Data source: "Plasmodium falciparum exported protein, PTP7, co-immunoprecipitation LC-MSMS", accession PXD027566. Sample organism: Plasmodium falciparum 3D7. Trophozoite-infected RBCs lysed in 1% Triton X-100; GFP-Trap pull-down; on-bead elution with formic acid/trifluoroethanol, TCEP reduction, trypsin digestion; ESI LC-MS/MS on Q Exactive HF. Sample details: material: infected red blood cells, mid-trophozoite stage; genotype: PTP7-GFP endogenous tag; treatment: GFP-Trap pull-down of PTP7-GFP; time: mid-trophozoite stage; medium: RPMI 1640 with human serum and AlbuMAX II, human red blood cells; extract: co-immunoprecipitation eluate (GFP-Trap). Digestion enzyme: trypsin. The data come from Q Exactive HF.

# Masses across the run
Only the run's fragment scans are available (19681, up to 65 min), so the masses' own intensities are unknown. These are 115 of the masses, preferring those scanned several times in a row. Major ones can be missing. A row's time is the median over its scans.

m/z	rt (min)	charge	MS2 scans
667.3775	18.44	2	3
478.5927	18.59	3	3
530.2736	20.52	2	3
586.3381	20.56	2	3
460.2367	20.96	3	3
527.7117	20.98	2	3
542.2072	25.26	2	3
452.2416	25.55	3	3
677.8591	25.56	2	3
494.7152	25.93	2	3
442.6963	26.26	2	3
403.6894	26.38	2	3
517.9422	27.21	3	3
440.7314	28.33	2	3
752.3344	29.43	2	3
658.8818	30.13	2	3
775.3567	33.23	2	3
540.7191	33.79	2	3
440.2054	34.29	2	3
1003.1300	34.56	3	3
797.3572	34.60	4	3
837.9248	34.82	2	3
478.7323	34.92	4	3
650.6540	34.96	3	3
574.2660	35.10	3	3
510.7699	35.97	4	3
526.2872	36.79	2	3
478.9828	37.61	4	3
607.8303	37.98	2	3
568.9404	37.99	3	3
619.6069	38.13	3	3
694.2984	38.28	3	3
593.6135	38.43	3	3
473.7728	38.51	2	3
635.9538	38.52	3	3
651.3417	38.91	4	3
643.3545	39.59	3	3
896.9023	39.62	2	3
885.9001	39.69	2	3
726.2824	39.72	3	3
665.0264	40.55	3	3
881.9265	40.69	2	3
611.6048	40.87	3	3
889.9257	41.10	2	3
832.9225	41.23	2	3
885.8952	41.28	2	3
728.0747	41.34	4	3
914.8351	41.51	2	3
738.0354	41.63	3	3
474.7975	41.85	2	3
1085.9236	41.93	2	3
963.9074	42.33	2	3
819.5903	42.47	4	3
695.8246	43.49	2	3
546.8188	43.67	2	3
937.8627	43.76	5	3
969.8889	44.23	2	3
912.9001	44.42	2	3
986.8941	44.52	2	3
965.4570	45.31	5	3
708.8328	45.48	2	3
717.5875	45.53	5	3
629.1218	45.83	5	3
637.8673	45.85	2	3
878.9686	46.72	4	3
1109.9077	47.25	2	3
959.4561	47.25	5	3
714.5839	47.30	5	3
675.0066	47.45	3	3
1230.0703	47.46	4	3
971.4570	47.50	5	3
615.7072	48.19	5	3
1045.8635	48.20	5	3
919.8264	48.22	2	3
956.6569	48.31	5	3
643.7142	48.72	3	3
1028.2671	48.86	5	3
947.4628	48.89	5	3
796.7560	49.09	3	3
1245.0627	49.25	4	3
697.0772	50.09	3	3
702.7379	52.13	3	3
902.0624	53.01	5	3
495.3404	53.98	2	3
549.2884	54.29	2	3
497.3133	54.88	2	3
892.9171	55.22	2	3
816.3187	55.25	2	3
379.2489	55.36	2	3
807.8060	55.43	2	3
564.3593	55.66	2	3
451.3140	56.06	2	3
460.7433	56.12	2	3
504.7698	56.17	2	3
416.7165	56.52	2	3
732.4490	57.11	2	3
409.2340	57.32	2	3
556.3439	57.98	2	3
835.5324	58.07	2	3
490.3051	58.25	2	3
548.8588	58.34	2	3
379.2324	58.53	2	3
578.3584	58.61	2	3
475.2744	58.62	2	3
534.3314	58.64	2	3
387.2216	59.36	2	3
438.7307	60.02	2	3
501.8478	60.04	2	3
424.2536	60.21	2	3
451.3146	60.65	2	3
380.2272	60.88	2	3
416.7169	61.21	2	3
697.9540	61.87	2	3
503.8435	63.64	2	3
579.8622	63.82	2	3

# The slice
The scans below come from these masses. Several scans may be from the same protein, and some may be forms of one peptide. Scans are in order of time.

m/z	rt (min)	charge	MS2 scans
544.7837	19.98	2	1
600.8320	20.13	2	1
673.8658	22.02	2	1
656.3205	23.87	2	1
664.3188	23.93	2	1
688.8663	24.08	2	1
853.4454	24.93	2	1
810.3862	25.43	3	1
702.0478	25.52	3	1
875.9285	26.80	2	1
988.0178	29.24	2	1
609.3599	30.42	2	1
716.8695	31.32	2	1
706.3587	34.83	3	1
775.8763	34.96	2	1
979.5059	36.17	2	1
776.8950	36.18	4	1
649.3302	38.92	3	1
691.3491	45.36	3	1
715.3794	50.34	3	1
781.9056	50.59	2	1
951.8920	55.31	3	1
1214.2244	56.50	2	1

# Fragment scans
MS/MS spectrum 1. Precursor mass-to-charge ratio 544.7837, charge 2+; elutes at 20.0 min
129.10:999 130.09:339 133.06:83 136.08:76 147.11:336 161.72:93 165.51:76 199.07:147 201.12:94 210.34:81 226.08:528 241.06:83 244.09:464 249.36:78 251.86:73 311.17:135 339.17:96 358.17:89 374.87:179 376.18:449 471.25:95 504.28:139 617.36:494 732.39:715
Fragment assignments:
129.10: y1-H2O
130.09: y1-NH3
147.11: y1
226.08: b2-H2O
244.09: b2
339.17: b3-H2O
358.17: y3-H2O
376.18: y3
504.28: y4
617.36: y5
732.39: y6
Peptide candidates: {"ENIDLKNDK": "confident"}

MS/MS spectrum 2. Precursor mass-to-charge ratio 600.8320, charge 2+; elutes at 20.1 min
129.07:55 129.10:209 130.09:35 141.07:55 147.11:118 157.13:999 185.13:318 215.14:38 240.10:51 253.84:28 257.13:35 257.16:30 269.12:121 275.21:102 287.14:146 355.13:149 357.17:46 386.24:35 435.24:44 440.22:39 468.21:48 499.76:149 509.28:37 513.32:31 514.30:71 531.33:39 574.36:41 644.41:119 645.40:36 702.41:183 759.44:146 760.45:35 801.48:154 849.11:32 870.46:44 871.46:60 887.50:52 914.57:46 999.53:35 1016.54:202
Fragment assignments:
129.10: y1-H2O
130.09: y1-NH3
147.11: y1
157.13: a2
185.13: b2
257.13: internal-QQ
257.16: internal-QK
275.21: y2
357.17: internal-QDL
435.24: y7-H2O++
499.76: y8-H2O++
514.30: y4-NH3
531.33: y4
644.41: y5
759.44: y6
870.46: y7-NH3
887.50: y7
1016.54: y8
Peptide candidates: {"AIEQDLQQKK": "confident"}

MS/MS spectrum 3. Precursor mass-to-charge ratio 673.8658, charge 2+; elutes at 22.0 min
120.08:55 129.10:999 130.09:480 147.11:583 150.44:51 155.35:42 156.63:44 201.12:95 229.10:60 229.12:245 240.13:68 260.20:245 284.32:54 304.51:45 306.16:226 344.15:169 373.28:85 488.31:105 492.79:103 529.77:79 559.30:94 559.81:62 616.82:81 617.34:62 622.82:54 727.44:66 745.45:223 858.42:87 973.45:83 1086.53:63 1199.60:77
Fragment assignments:
129.10: y1-H2O
130.09: y1-NH3
147.11: y1
201.12: a2
229.12: b2
260.20: y2
344.15: b3
373.28: y3
488.31: y4
492.79: y8-H2O++
559.30: y9++
616.82: y10++
617.34: y5
727.44: y6-H2O
745.45: y6
858.42: b7
973.45: b8
1086.53: b9
1199.60: b10
Peptide candidates: {"LDDEKKEDLLK as its M+1 isotope": "confident"}

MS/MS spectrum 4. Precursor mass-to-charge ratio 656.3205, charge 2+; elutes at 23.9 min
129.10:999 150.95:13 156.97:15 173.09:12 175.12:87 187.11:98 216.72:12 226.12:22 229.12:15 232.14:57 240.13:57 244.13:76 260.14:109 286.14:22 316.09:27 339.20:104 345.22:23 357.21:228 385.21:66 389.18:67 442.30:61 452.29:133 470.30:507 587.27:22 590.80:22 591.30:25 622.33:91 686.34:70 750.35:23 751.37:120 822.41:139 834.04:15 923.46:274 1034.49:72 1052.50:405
Fragment assignments:
175.12: y1
232.14: y2
260.14: b2
345.22: y3
389.18: b3
590.80: y10++
622.33: y5
751.37: y6
822.41: y7
923.46: y8
1034.49: y9-H2O
1052.50: y9
Peptide candidates: {"MKETAENYLGR": "confident"}

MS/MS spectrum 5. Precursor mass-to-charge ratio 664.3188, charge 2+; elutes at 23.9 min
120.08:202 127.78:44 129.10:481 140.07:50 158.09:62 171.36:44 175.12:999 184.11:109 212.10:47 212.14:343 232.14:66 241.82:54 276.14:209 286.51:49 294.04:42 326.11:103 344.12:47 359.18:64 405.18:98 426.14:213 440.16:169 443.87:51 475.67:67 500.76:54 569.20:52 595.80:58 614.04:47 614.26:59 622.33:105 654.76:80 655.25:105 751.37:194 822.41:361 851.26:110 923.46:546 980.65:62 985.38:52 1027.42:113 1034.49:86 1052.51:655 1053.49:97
Compared with scan 4, this peptide measures about 16.00 Da heavier. Recurring here: that scan's y1, y2, y5, y6, y7, y8 and y9. Shifted by that mass: scan 4's b2 to 276.14, b3 to 405.18.
Fragment assignments:
158.09: y1-NH3
175.12: y1
212.14: b2-CH4SO
232.14: y2
276.14: b2
405.18: b3
622.33: y5
751.37: y6
822.41: y7
923.46: y8
1034.49: y9-H2O
1052.51: y9
Peptide candidates: {"M(+15.99)KETAENYLGR": "confident"}

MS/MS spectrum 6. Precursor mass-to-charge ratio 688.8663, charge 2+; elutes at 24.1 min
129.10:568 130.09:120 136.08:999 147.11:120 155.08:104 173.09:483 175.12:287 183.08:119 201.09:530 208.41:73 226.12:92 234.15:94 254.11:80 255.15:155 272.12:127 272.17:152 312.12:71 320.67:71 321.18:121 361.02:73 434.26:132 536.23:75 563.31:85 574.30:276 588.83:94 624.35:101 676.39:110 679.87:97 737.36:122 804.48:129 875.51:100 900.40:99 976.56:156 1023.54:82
Fragment assignments:
129.10: y1-H2O
130.09: y1-NH3
147.11: y1
173.09: a2
183.08: b2-H2O
201.09: b2
234.15: y2
254.11: b3-H2O
272.12: b3
321.18: y3
434.26: y4
563.31: y5
588.83: y11++
624.35: y12++
676.39: y6
679.87: parent-H2O++
804.48: y7
875.51: y8
976.56: y9
Peptide candidates: {"EAAETAKIELSSK": "confident"}

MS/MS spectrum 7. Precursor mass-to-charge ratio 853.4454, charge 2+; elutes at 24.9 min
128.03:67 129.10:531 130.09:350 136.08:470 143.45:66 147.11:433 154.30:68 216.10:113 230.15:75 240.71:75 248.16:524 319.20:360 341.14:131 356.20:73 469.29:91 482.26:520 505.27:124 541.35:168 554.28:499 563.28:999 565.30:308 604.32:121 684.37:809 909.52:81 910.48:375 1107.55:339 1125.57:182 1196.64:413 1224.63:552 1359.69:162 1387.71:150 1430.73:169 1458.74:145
Fragment assignments:
129.10: y1-H2O
130.09: y1-NH3
136.08: immonium Y
147.11: y1
216.10: internal-TN
230.15: y2-H2O
248.16: y2
319.20: y3
341.14: internal-NPE
356.20: b3
469.29: b4
482.26: y4
554.28: b10-H2O++
563.28: b10++
684.37: b6
910.48: b8
1107.55: b10-H2O
1125.57: b10
1196.64: a11
1224.63: b11
1359.69: a12
1387.71: b12
1430.73: a13
1458.74: b13
Peptide candidates: {"RQAITNPENTVYATK": "confident"}

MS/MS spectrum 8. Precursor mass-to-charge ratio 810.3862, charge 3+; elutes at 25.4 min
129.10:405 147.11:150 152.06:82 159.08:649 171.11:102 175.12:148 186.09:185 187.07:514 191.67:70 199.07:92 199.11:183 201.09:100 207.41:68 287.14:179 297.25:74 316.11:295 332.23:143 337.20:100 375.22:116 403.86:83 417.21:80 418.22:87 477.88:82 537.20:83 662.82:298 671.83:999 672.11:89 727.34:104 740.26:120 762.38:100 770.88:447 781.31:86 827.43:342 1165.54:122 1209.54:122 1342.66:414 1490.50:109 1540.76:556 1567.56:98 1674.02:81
Fragment assignments:
129.10: y1-H2O
147.11: y1
159.08: a2
171.11: internal-GI
186.09: internal-GQ
187.07: b2
199.11: internal-PT
201.09: internal-AE
287.14: internal-TGQ
316.11: b3
332.23: y3
662.82: y13-H2O++
671.83: y13++
762.38: y15-NH3++
770.88: y15++
827.43: y16++
1342.66: y13
1540.76: y15
Peptide candidates: {"DAESSTGQIPTPTESSHGISDGKK": "fairly confident"}

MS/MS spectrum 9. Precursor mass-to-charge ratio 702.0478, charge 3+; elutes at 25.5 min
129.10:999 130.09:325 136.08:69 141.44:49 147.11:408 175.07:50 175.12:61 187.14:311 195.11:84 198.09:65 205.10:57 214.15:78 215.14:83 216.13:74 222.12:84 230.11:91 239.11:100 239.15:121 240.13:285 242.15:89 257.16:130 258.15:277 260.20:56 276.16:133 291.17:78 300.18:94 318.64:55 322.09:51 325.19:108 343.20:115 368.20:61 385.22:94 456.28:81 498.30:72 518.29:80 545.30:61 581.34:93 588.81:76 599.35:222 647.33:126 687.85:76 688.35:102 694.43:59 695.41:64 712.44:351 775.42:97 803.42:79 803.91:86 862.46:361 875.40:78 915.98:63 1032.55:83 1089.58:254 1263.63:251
Fragment assignments:
129.10: y1-H2O
130.09: y1-NH3
147.11: y1
175.07: internal-SS
187.14: internal-IT-CO
214.15: internal-QI-CO
215.14: internal-IT
216.13: internal-SK
239.15: b2-H2O
240.13: b2-NH3
242.15: internal-QI
257.16: b2
258.15: y2-H2O
276.16: y2
291.17: b5-H2O++
300.18: b5++
325.19: internal-QIT-H2O
343.20: internal-QIT
368.20: b3-NH3
385.22: b3
456.28: internal-QITI
498.30: b4
518.29: y4
545.30: y10++
581.34: b5-H2O
588.81: y11++
599.35: b5
647.33: y5
687.85: y13-NH3++
688.35: y13-NH3++ 13C
694.43: b6-H2O
695.41: b6-NH3
712.44: b6
775.42: y6
803.42: y15++
862.46: y7
1032.55: y9
1089.58: y10
1263.63: y12
Peptide candidates: {"KQQITIQSSGGLSKEEIEK as its M+1 isotope": "confident"}

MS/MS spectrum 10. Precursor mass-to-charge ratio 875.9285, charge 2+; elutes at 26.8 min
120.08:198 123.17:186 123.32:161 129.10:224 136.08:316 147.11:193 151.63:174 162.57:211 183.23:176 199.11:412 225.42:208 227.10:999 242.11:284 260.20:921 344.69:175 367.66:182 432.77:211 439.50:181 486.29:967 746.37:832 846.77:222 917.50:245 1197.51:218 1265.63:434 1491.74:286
Fragment assignments:
120.08: immonium F
129.10: y1-H2O
147.11: y1
199.11: internal-TP
227.10: internal-PE
242.11: b3-H2O
260.20: y2
486.29: y4
746.37: y13++
917.50: y8
1265.63: y11
1491.74: y13
Peptide candidates: {"GTTPESNFDSKTPEIK": "fairly confident"}

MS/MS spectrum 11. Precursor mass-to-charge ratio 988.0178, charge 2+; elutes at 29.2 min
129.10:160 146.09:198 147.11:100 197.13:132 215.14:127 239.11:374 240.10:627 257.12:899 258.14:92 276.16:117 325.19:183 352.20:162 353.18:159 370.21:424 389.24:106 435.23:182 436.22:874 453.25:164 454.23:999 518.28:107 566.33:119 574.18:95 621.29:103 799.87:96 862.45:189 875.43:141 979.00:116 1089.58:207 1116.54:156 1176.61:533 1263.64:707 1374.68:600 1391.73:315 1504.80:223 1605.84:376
Fragment assignments:
129.10: y1-H2O
147.11: y1
197.13: internal-IT-H2O
215.14: internal-IT
239.11: b2-H2O
240.10: b2-NH3
257.12: b2
258.14: y2-H2O
276.16: y2
352.20: b3-H2O
353.18: b3-NH3
370.21: b3
389.24: y3
453.25: b4-H2O
454.23: b4-NH3
518.28: y4
566.33: b5-H2O
862.45: y7
979.00: parent-H2O++
1089.58: y10
1176.61: y11
1263.64: y12
1374.68: y13-NH3
1504.80: y14
1605.84: y15
Peptide candidates: {"QQITIQSSGGLSKEEIEK": "confident"}

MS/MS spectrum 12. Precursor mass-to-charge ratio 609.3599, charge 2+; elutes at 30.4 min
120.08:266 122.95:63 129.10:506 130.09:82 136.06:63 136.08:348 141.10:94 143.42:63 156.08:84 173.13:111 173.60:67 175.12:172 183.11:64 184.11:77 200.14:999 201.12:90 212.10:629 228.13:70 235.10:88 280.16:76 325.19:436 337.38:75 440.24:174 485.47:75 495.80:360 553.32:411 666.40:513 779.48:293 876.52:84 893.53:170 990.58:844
Fragment assignments:
175.12: y1
184.11: internal-PN-CO
200.14: a2
212.10: internal-PN
228.13: b2
325.19: b3
440.24: y3
495.80: y8++
553.32: y4
666.40: y5
779.48: y6
893.53: y7
990.58: y8
Peptide candidates: {"NIPNIIIHQR": "confident"}

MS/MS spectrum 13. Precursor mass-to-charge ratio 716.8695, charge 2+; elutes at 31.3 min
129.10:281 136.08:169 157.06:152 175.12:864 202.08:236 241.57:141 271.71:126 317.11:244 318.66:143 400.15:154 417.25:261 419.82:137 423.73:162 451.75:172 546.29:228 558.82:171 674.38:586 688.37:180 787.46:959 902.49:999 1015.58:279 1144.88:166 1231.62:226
Fragment assignments:
175.12: y1
202.08: b2
317.11: b3
400.15: b4-H2O
417.25: y3
451.75: y7++
546.29: y4
558.82: y9++
674.38: y5
787.46: y6
902.49: y7
1015.58: y8
Peptide candidates: {"SNDTLDIKEIER": "confident"}

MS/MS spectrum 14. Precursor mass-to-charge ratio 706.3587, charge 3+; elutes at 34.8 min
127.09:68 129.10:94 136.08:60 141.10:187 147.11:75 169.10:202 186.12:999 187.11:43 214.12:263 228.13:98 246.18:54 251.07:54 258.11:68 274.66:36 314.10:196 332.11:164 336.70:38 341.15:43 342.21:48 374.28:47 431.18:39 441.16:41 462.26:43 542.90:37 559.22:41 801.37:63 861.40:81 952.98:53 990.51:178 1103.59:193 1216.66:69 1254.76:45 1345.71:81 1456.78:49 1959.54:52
Fragment assignments:
129.10: y1-H2O
147.11: y1
186.12: a2
214.12: b2
228.13: internal-VQ
246.18: y2
258.11: internal-QE
314.10: internal-DSE-H2O
332.11: internal-DSE
374.28: y3
431.18: internal-VDSE
990.51: y8
1103.59: y9
1216.66: y10
1345.71: y11
1456.78: y12-NH3
Peptide candidates: {"NVDSEVQEIIDEKDEKVK": "fairly confident"}

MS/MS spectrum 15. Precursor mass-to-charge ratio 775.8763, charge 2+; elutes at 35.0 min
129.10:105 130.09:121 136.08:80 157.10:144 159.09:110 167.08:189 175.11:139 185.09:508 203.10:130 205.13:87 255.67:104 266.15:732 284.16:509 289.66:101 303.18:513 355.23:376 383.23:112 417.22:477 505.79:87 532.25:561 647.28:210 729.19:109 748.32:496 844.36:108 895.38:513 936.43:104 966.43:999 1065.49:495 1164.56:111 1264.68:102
Fragment assignments:
175.11: a2
185.09: b2-H2O
203.10: b2
266.15: internal-PSV-H2O
284.16: internal-PSV
303.18: y2
383.23: internal-PSVV
417.22: y3
532.25: y4
647.28: y5
748.32: y6
895.38: y7
966.43: y8
1065.49: y9
1164.56: y10
Peptide candidates: {"TTPSVVAFTN(+0.98)DNQR": "leaning", "TTPSVVAFTNDN(+0.98)QR": "doubtful"}

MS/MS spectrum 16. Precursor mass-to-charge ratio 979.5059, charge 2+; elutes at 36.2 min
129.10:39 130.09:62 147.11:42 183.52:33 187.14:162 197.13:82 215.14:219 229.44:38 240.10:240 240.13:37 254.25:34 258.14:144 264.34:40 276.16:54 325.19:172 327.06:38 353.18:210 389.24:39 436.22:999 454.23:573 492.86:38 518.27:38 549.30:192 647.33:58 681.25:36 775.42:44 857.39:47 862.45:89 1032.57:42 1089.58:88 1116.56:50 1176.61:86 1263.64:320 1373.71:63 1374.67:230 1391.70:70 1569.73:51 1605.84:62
Against scan 11, the neutral mass is about 17.02 Da lighter. Shared peaks include scan 11's y1, y2, y3, y7, y10, y11, y12 and y15. Moved by the same mass: scan 11's b2 to 240.10, b3 to 353.18.
Fragment assignments:
129.10: y1-H2O
130.09: y1-NH3
147.11: y1
187.14: internal-IT-CO
197.13: internal-IT-H2O
215.14: internal-IT
240.10: b2
258.14: y2-H2O
276.16: y2
325.19: a3
353.18: b3
389.24: y3
436.22: b4-H2O
454.23: b4
549.30: b5-H2O
647.33: y5
775.42: y6
862.45: y7
1089.58: y10
1176.61: y11
1263.64: y12
1373.71: y13-H2O
1374.67: y13-NH3
1391.70: y13
1605.84: y15
Peptide candidates: {"(-17.03)-QQITIQSSGGLSKEEIEK": "confident"}

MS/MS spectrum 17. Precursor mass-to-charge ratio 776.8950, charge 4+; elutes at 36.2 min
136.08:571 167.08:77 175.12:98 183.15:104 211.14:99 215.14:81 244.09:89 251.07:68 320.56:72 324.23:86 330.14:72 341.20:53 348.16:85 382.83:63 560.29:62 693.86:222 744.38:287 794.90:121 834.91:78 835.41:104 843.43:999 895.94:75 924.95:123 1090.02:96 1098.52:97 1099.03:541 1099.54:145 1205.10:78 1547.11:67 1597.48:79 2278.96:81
Fragment assignments:
136.08: immonium Y
175.12: y1
183.15: internal-PI-CO
211.14: internal-PI
215.14: a2
244.09: internal-NE
324.23: internal-PII
330.14: internal-PSY-H2O
348.16: internal-PSY
693.86: y13++
744.38: y14++
794.90: y15++
834.91: y16-NH3++
835.41: y16-NH3++ 13C
843.43: y16++
924.95: y17++
1090.02: y20-NH3++
1098.52: y20++
1099.03: y20++ 13C
Peptide candidates: {"EINEPIIVPSYYPTTGPNPNTHGPPSRR as its M+1 isotope": "fairly confident", "EIN(+0.98)EPIIVPSYYPTTGPNPNTHGPPSRR": "doubtful"}

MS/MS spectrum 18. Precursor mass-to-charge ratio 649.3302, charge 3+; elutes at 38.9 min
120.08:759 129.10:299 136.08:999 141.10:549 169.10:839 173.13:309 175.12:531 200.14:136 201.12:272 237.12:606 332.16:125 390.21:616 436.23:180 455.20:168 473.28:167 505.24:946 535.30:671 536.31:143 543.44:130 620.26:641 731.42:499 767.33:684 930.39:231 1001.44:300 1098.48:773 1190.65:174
Fragment assignments:
120.08: immonium F
136.08: immonium Y
141.10: internal-PA-CO
169.10: internal-PA
173.13: internal-TV-CO
175.12: y1
201.12: internal-TV
332.16: internal-PAY
390.21: y3
436.23: b4
473.28: b9++
505.24: y4
535.30: b5
620.26: y5
731.42: b7-H2O
767.33: y6
930.39: y7
1001.44: y8
1098.48: y9
Peptide candidates: {"VHQAVITVPAYFN(+0.98)DSQR": "confident"}

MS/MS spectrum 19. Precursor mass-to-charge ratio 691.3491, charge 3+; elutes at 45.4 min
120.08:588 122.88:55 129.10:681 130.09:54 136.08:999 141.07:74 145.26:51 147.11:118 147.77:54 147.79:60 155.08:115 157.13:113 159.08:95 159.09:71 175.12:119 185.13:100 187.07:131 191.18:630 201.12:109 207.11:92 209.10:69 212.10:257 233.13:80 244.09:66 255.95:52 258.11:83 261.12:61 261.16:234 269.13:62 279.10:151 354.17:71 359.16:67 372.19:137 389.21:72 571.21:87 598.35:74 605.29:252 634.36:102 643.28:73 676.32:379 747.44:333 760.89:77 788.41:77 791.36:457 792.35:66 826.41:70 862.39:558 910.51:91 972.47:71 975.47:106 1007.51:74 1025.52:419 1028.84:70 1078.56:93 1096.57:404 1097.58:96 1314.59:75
Fragment assignments:
120.08: immonium F
129.10: y1-H2O
130.09: y1-NH3
136.08: immonium Y
141.07: internal-AS-H2O
147.11: y1
157.13: internal-LA-CO
159.08: internal-AS
185.13: internal-LA
187.07: internal-DA
201.12: internal-SL
258.11: internal-EQ
261.16: y2
279.10: internal-YD
372.19: y3-NH3
389.21: y3
605.29: y5
634.36: b6
676.32: y6
747.44: b7
791.36: y7
862.39: y8
910.51: b8
975.47: y9
1007.51: b9-H2O
1025.52: b9
1078.56: b10-H2O
1096.57: b10
Peptide candidates: {"KLASFSLYDALADASEQNK as its M+1 isotope": "confident"}

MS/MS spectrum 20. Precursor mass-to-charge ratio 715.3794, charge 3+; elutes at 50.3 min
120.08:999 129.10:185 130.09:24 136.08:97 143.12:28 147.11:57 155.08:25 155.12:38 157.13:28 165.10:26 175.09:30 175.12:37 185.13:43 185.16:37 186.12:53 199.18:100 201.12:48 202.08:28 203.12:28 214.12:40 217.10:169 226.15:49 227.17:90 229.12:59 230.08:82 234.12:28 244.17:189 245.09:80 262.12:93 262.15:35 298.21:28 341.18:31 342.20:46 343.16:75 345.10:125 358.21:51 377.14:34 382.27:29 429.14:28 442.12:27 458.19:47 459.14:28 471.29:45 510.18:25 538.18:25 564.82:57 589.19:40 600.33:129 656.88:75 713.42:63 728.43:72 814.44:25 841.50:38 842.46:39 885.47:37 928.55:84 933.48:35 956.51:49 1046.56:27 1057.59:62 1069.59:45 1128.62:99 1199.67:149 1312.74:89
Fragment assignments:
120.08: immonium F
129.10: y1-H2O
130.09: y1-NH3
147.11: y1
157.13: internal-LA-CO
185.13: internal-LA
199.18: internal-LL-CO
201.12: internal-SL
202.08: internal-ND-CO
226.15: y2-H2O
227.17: internal-LL
229.12: internal-DL
230.08: internal-ND
234.12: a2
244.17: y2
245.09: b2-NH3
262.12: b2
298.21: internal-LLA
341.18: y3-NH3
342.20: internal-DLL
343.16: internal-NDL
345.10: internal-DND
358.21: y3
377.14: b3
458.19: internal-DNDL
459.14: internal-NDND
471.29: y4
564.82: y10++
589.19: b5-NH3
600.33: y5
656.88: y12++
713.42: y13++
728.43: y6
841.50: y7
928.55: y8
1057.59: y9
1128.62: y10
1199.67: y11
1312.74: y12
Peptide candidates: {"FNDNDLLLAAESLKELNPK": "confident"}

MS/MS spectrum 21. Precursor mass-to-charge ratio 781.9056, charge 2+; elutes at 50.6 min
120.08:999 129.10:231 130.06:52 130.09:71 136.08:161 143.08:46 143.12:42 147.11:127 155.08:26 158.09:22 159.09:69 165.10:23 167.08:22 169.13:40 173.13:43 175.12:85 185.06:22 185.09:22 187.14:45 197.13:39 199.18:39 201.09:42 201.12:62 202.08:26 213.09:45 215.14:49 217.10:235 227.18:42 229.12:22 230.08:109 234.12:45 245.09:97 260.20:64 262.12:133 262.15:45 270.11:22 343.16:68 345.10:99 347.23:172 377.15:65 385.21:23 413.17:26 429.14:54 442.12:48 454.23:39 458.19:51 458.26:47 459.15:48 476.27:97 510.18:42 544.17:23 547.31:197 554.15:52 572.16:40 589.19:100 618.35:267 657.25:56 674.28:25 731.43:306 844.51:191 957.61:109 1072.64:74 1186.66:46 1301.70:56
Relative to scan 20, this peptide measures about 581.32 Da lighter. Recurring here: that scan's b2, b3 and y1. Shifted by that mass: that scan's y8 to 347.23 (y3 here), y9 to 476.27 (y4 here), y10 to 547.31 (y5 here), y11 to 618.35 (y6 here), y12 to 731.43 (y7 here).
Fragment assignments:
120.08: immonium F
129.10: y1-H2O
130.09: y1-NH3
143.08: internal-AA
147.11: y1
173.13: internal-SL-CO
199.18: internal-LL-CO
201.09: internal-AE
201.12: internal-SL
202.08: internal-ND-CO
227.18: internal-LL
229.12: internal-DL
230.08: internal-ND
234.12: a2
245.09: b2-NH3
260.20: y2
262.12: b2
343.16: internal-NDL
345.10: internal-DND
347.23: y3
377.15: b3
385.21: internal-LAAE
458.19: internal-DNDL
458.26: y4-H2O
459.15: internal-NDND
476.27: y4
547.31: y5
589.19: b5-NH3
618.35: y6
731.43: y7
844.51: y8
1186.66: y11
1301.70: y12
Peptide candidates: {"FNDNDLLLAAESLK": "confident"}

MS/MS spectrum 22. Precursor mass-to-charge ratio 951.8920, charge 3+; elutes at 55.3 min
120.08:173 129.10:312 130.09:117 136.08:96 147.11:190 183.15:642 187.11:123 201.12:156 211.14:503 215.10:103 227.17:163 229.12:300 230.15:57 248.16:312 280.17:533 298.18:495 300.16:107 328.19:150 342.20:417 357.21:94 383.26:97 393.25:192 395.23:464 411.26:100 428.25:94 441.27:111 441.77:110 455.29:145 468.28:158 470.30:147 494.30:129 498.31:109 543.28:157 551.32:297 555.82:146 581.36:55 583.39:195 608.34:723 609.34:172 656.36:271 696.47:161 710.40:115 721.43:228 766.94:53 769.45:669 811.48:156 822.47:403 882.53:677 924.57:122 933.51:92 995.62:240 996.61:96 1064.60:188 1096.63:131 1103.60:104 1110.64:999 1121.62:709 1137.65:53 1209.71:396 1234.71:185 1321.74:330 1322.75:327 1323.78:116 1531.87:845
Fragment assignments:
120.08: immonium F
129.10: y1-H2O
130.09: y1-NH3
147.11: y1
183.15: internal-IP-CO
187.11: internal-DV-CO
201.12: internal-LS
211.14: internal-IP
215.10: internal-DV
227.17: internal-LL
229.12: internal-DL
230.15: y2-H2O
248.16: y2
280.17: internal-PLS-H2O
298.18: internal-PLS
300.16: b3
328.19: internal-LDV
342.20: internal-DLL
357.21: internal-IKD
395.23: y3
411.26: internal-IPLS
428.25: b4
441.27: internal-LLDV
441.77: b8++
455.29: internal-DLLL
468.28: internal-PLSLG
470.30: internal-IKDL
494.30: y4
498.31: b9++
543.28: b5
551.32: y5
555.82: b10++
581.36: internal-PLSLGI
608.34: y6
656.36: b6
721.43: y7
769.45: b7
822.47: y8
882.53: b8
933.51: y9-H2O
995.62: b9
1064.60: y10
1103.60: y11-H2O
1110.64: b10
1121.62: y11
1209.71: b11
1234.71: y12
1321.74: y13
1531.87: y15
Peptide candidates: {"GEIKDLLLLDVIPLSLGIETLGGVFTK": "confident"}

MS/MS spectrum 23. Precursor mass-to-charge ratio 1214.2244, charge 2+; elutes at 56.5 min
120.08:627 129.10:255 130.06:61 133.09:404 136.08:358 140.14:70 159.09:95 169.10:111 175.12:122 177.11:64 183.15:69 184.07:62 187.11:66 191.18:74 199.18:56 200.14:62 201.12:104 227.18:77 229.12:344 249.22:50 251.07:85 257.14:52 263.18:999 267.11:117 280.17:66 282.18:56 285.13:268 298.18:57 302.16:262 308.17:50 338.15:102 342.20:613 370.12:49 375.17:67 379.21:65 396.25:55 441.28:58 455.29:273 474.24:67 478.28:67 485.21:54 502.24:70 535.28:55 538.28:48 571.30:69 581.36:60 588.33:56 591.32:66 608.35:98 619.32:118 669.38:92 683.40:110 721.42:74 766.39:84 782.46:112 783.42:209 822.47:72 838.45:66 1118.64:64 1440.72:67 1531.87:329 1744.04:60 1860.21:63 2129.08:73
Fragment assignments:
120.08: immonium F
129.10: y1-H2O
201.12: a2
229.12: b2
280.17: internal-PLS-H2O
298.18: internal-PLS
342.20: b3
455.29: b4
591.32: y6-NH3
608.35: y6
683.40: b6
721.42: y7
782.46: b7
822.47: y8
1531.87: y15
1744.04: y17
Peptide candidates: {"DLLLLDVIPLSLGIETLGGVFTK as its M+1 isotope": "fairly confident"}

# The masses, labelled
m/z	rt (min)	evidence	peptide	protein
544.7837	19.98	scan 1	ENIDLKNDK	Heat shock protein 70 (Q8II24)
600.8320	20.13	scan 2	AIEQDLQQKK	Early transcribed membrane protein 10.2 (Q8IJ76)
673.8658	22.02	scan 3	LDDEKKEDLLK as its M+1 isotope	Early transcribed membrane protein 10.2 (Q8IJ76)
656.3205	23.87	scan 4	MKETAENYLGR	Heat shock protein 70 (Q8II24)
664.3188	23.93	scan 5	M(+15.99)KETAENYLGR	Heat shock protein 70 (Q8II24)
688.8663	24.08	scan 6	EAAETAKIELSSK	Heat shock protein 70 (Q8II24)
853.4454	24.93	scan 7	RQAITNPENTVYATK	Heat shock protein 70 (Q8II24)
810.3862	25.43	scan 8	DAESSTGQIPTPTESSHGISDGKK	Early transcribed membrane protein 10.2 (Q8IJ76)
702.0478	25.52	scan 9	KQQITIQSSGGLSKEEIEK as its M+1 isotope	Heat shock protein 70 (Q8II24)
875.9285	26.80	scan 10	GTTPESNFDSKTPEIK	Early transcribed membrane protein 10.2 (Q8IJ76)
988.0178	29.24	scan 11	QQITIQSSGGLSKEEIEK	Heat shock protein 70 (Q8II24)
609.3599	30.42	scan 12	NIPNIIIHQR	DNA replication licensing factor MCM3 (Q8I3J5)
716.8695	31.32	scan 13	SNDTLDIKEIER	DNA replication licensing factor MCM3 (Q8I3J5)
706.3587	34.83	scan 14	NVDSEVQEIIDEKDEKVK	Early transcribed membrane protein 10.2 (Q8IJ76)
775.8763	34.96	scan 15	TTPSVVAFTN(+0.98)DNQR (site uncertain)	Heat shock protein 70 (Q8II24)
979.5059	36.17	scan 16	(-17.03)-QQITIQSSGGLSKEEIEK	Heat shock protein 70 (Q8II24)
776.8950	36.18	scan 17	EINEPIIVPSYYPTTGPNPNTHGPPSRR as its M+1 isotope	Early transcribed membrane protein 10.2 (Q8IJ76)
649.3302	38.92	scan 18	VHQAVITVPAYFN(+0.98)DSQR	Heat shock protein 70 (Q8II24)
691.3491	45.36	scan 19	KLASFSLYDALADASEQNK as its M+1 isotope	Early transcribed membrane protein 10.2 (Q8IJ76)
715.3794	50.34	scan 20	FNDNDLLLAAESLKELNPK	Early transcribed membrane protein 10.2 (Q8IJ76)
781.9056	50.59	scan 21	FNDNDLLLAAESLK	Early transcribed membrane protein 10.2 (Q8IJ76)
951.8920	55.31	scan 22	GEIKDLLLLDVIPLSLGIETLGGVFTK	Heat shock protein 70 (Q8II24)
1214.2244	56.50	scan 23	DLLLLDVIPLSLGIETLGGVFTK as its M+1 isotope	Heat shock protein 70 (Q8II24)

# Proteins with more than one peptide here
- Scans 1, 4, 5, 6, 7, 9, 11, 15, 16, 18, 22 and 23: 10 peptides of Heat shock protein 70 (PF3D7_1134000, Q8II24). These scans cover residues 74-87, 95-109, 162-172, 174-190, 282-290, 298-310, 418-444 and 530-548 of its 663 residues.
- Scans 2, 3, 8, 10, 14, 17, 19, 20 and 21: 9 peptides of Early transcribed membrane protein 10.2 (PF3D7_1033200, Q8IJ76). These scans cover residues 39-48, 83-100, 142-171, 190-208, 211-234 and 265-308 of its 355 residues.
- Scans 12 and 13: 2 peptides of DNA replication licensing factor MCM3 (PF3D7_0527000, Q8I3J5). These scans cover residues 119-128 and 881-892 of its 962 residues.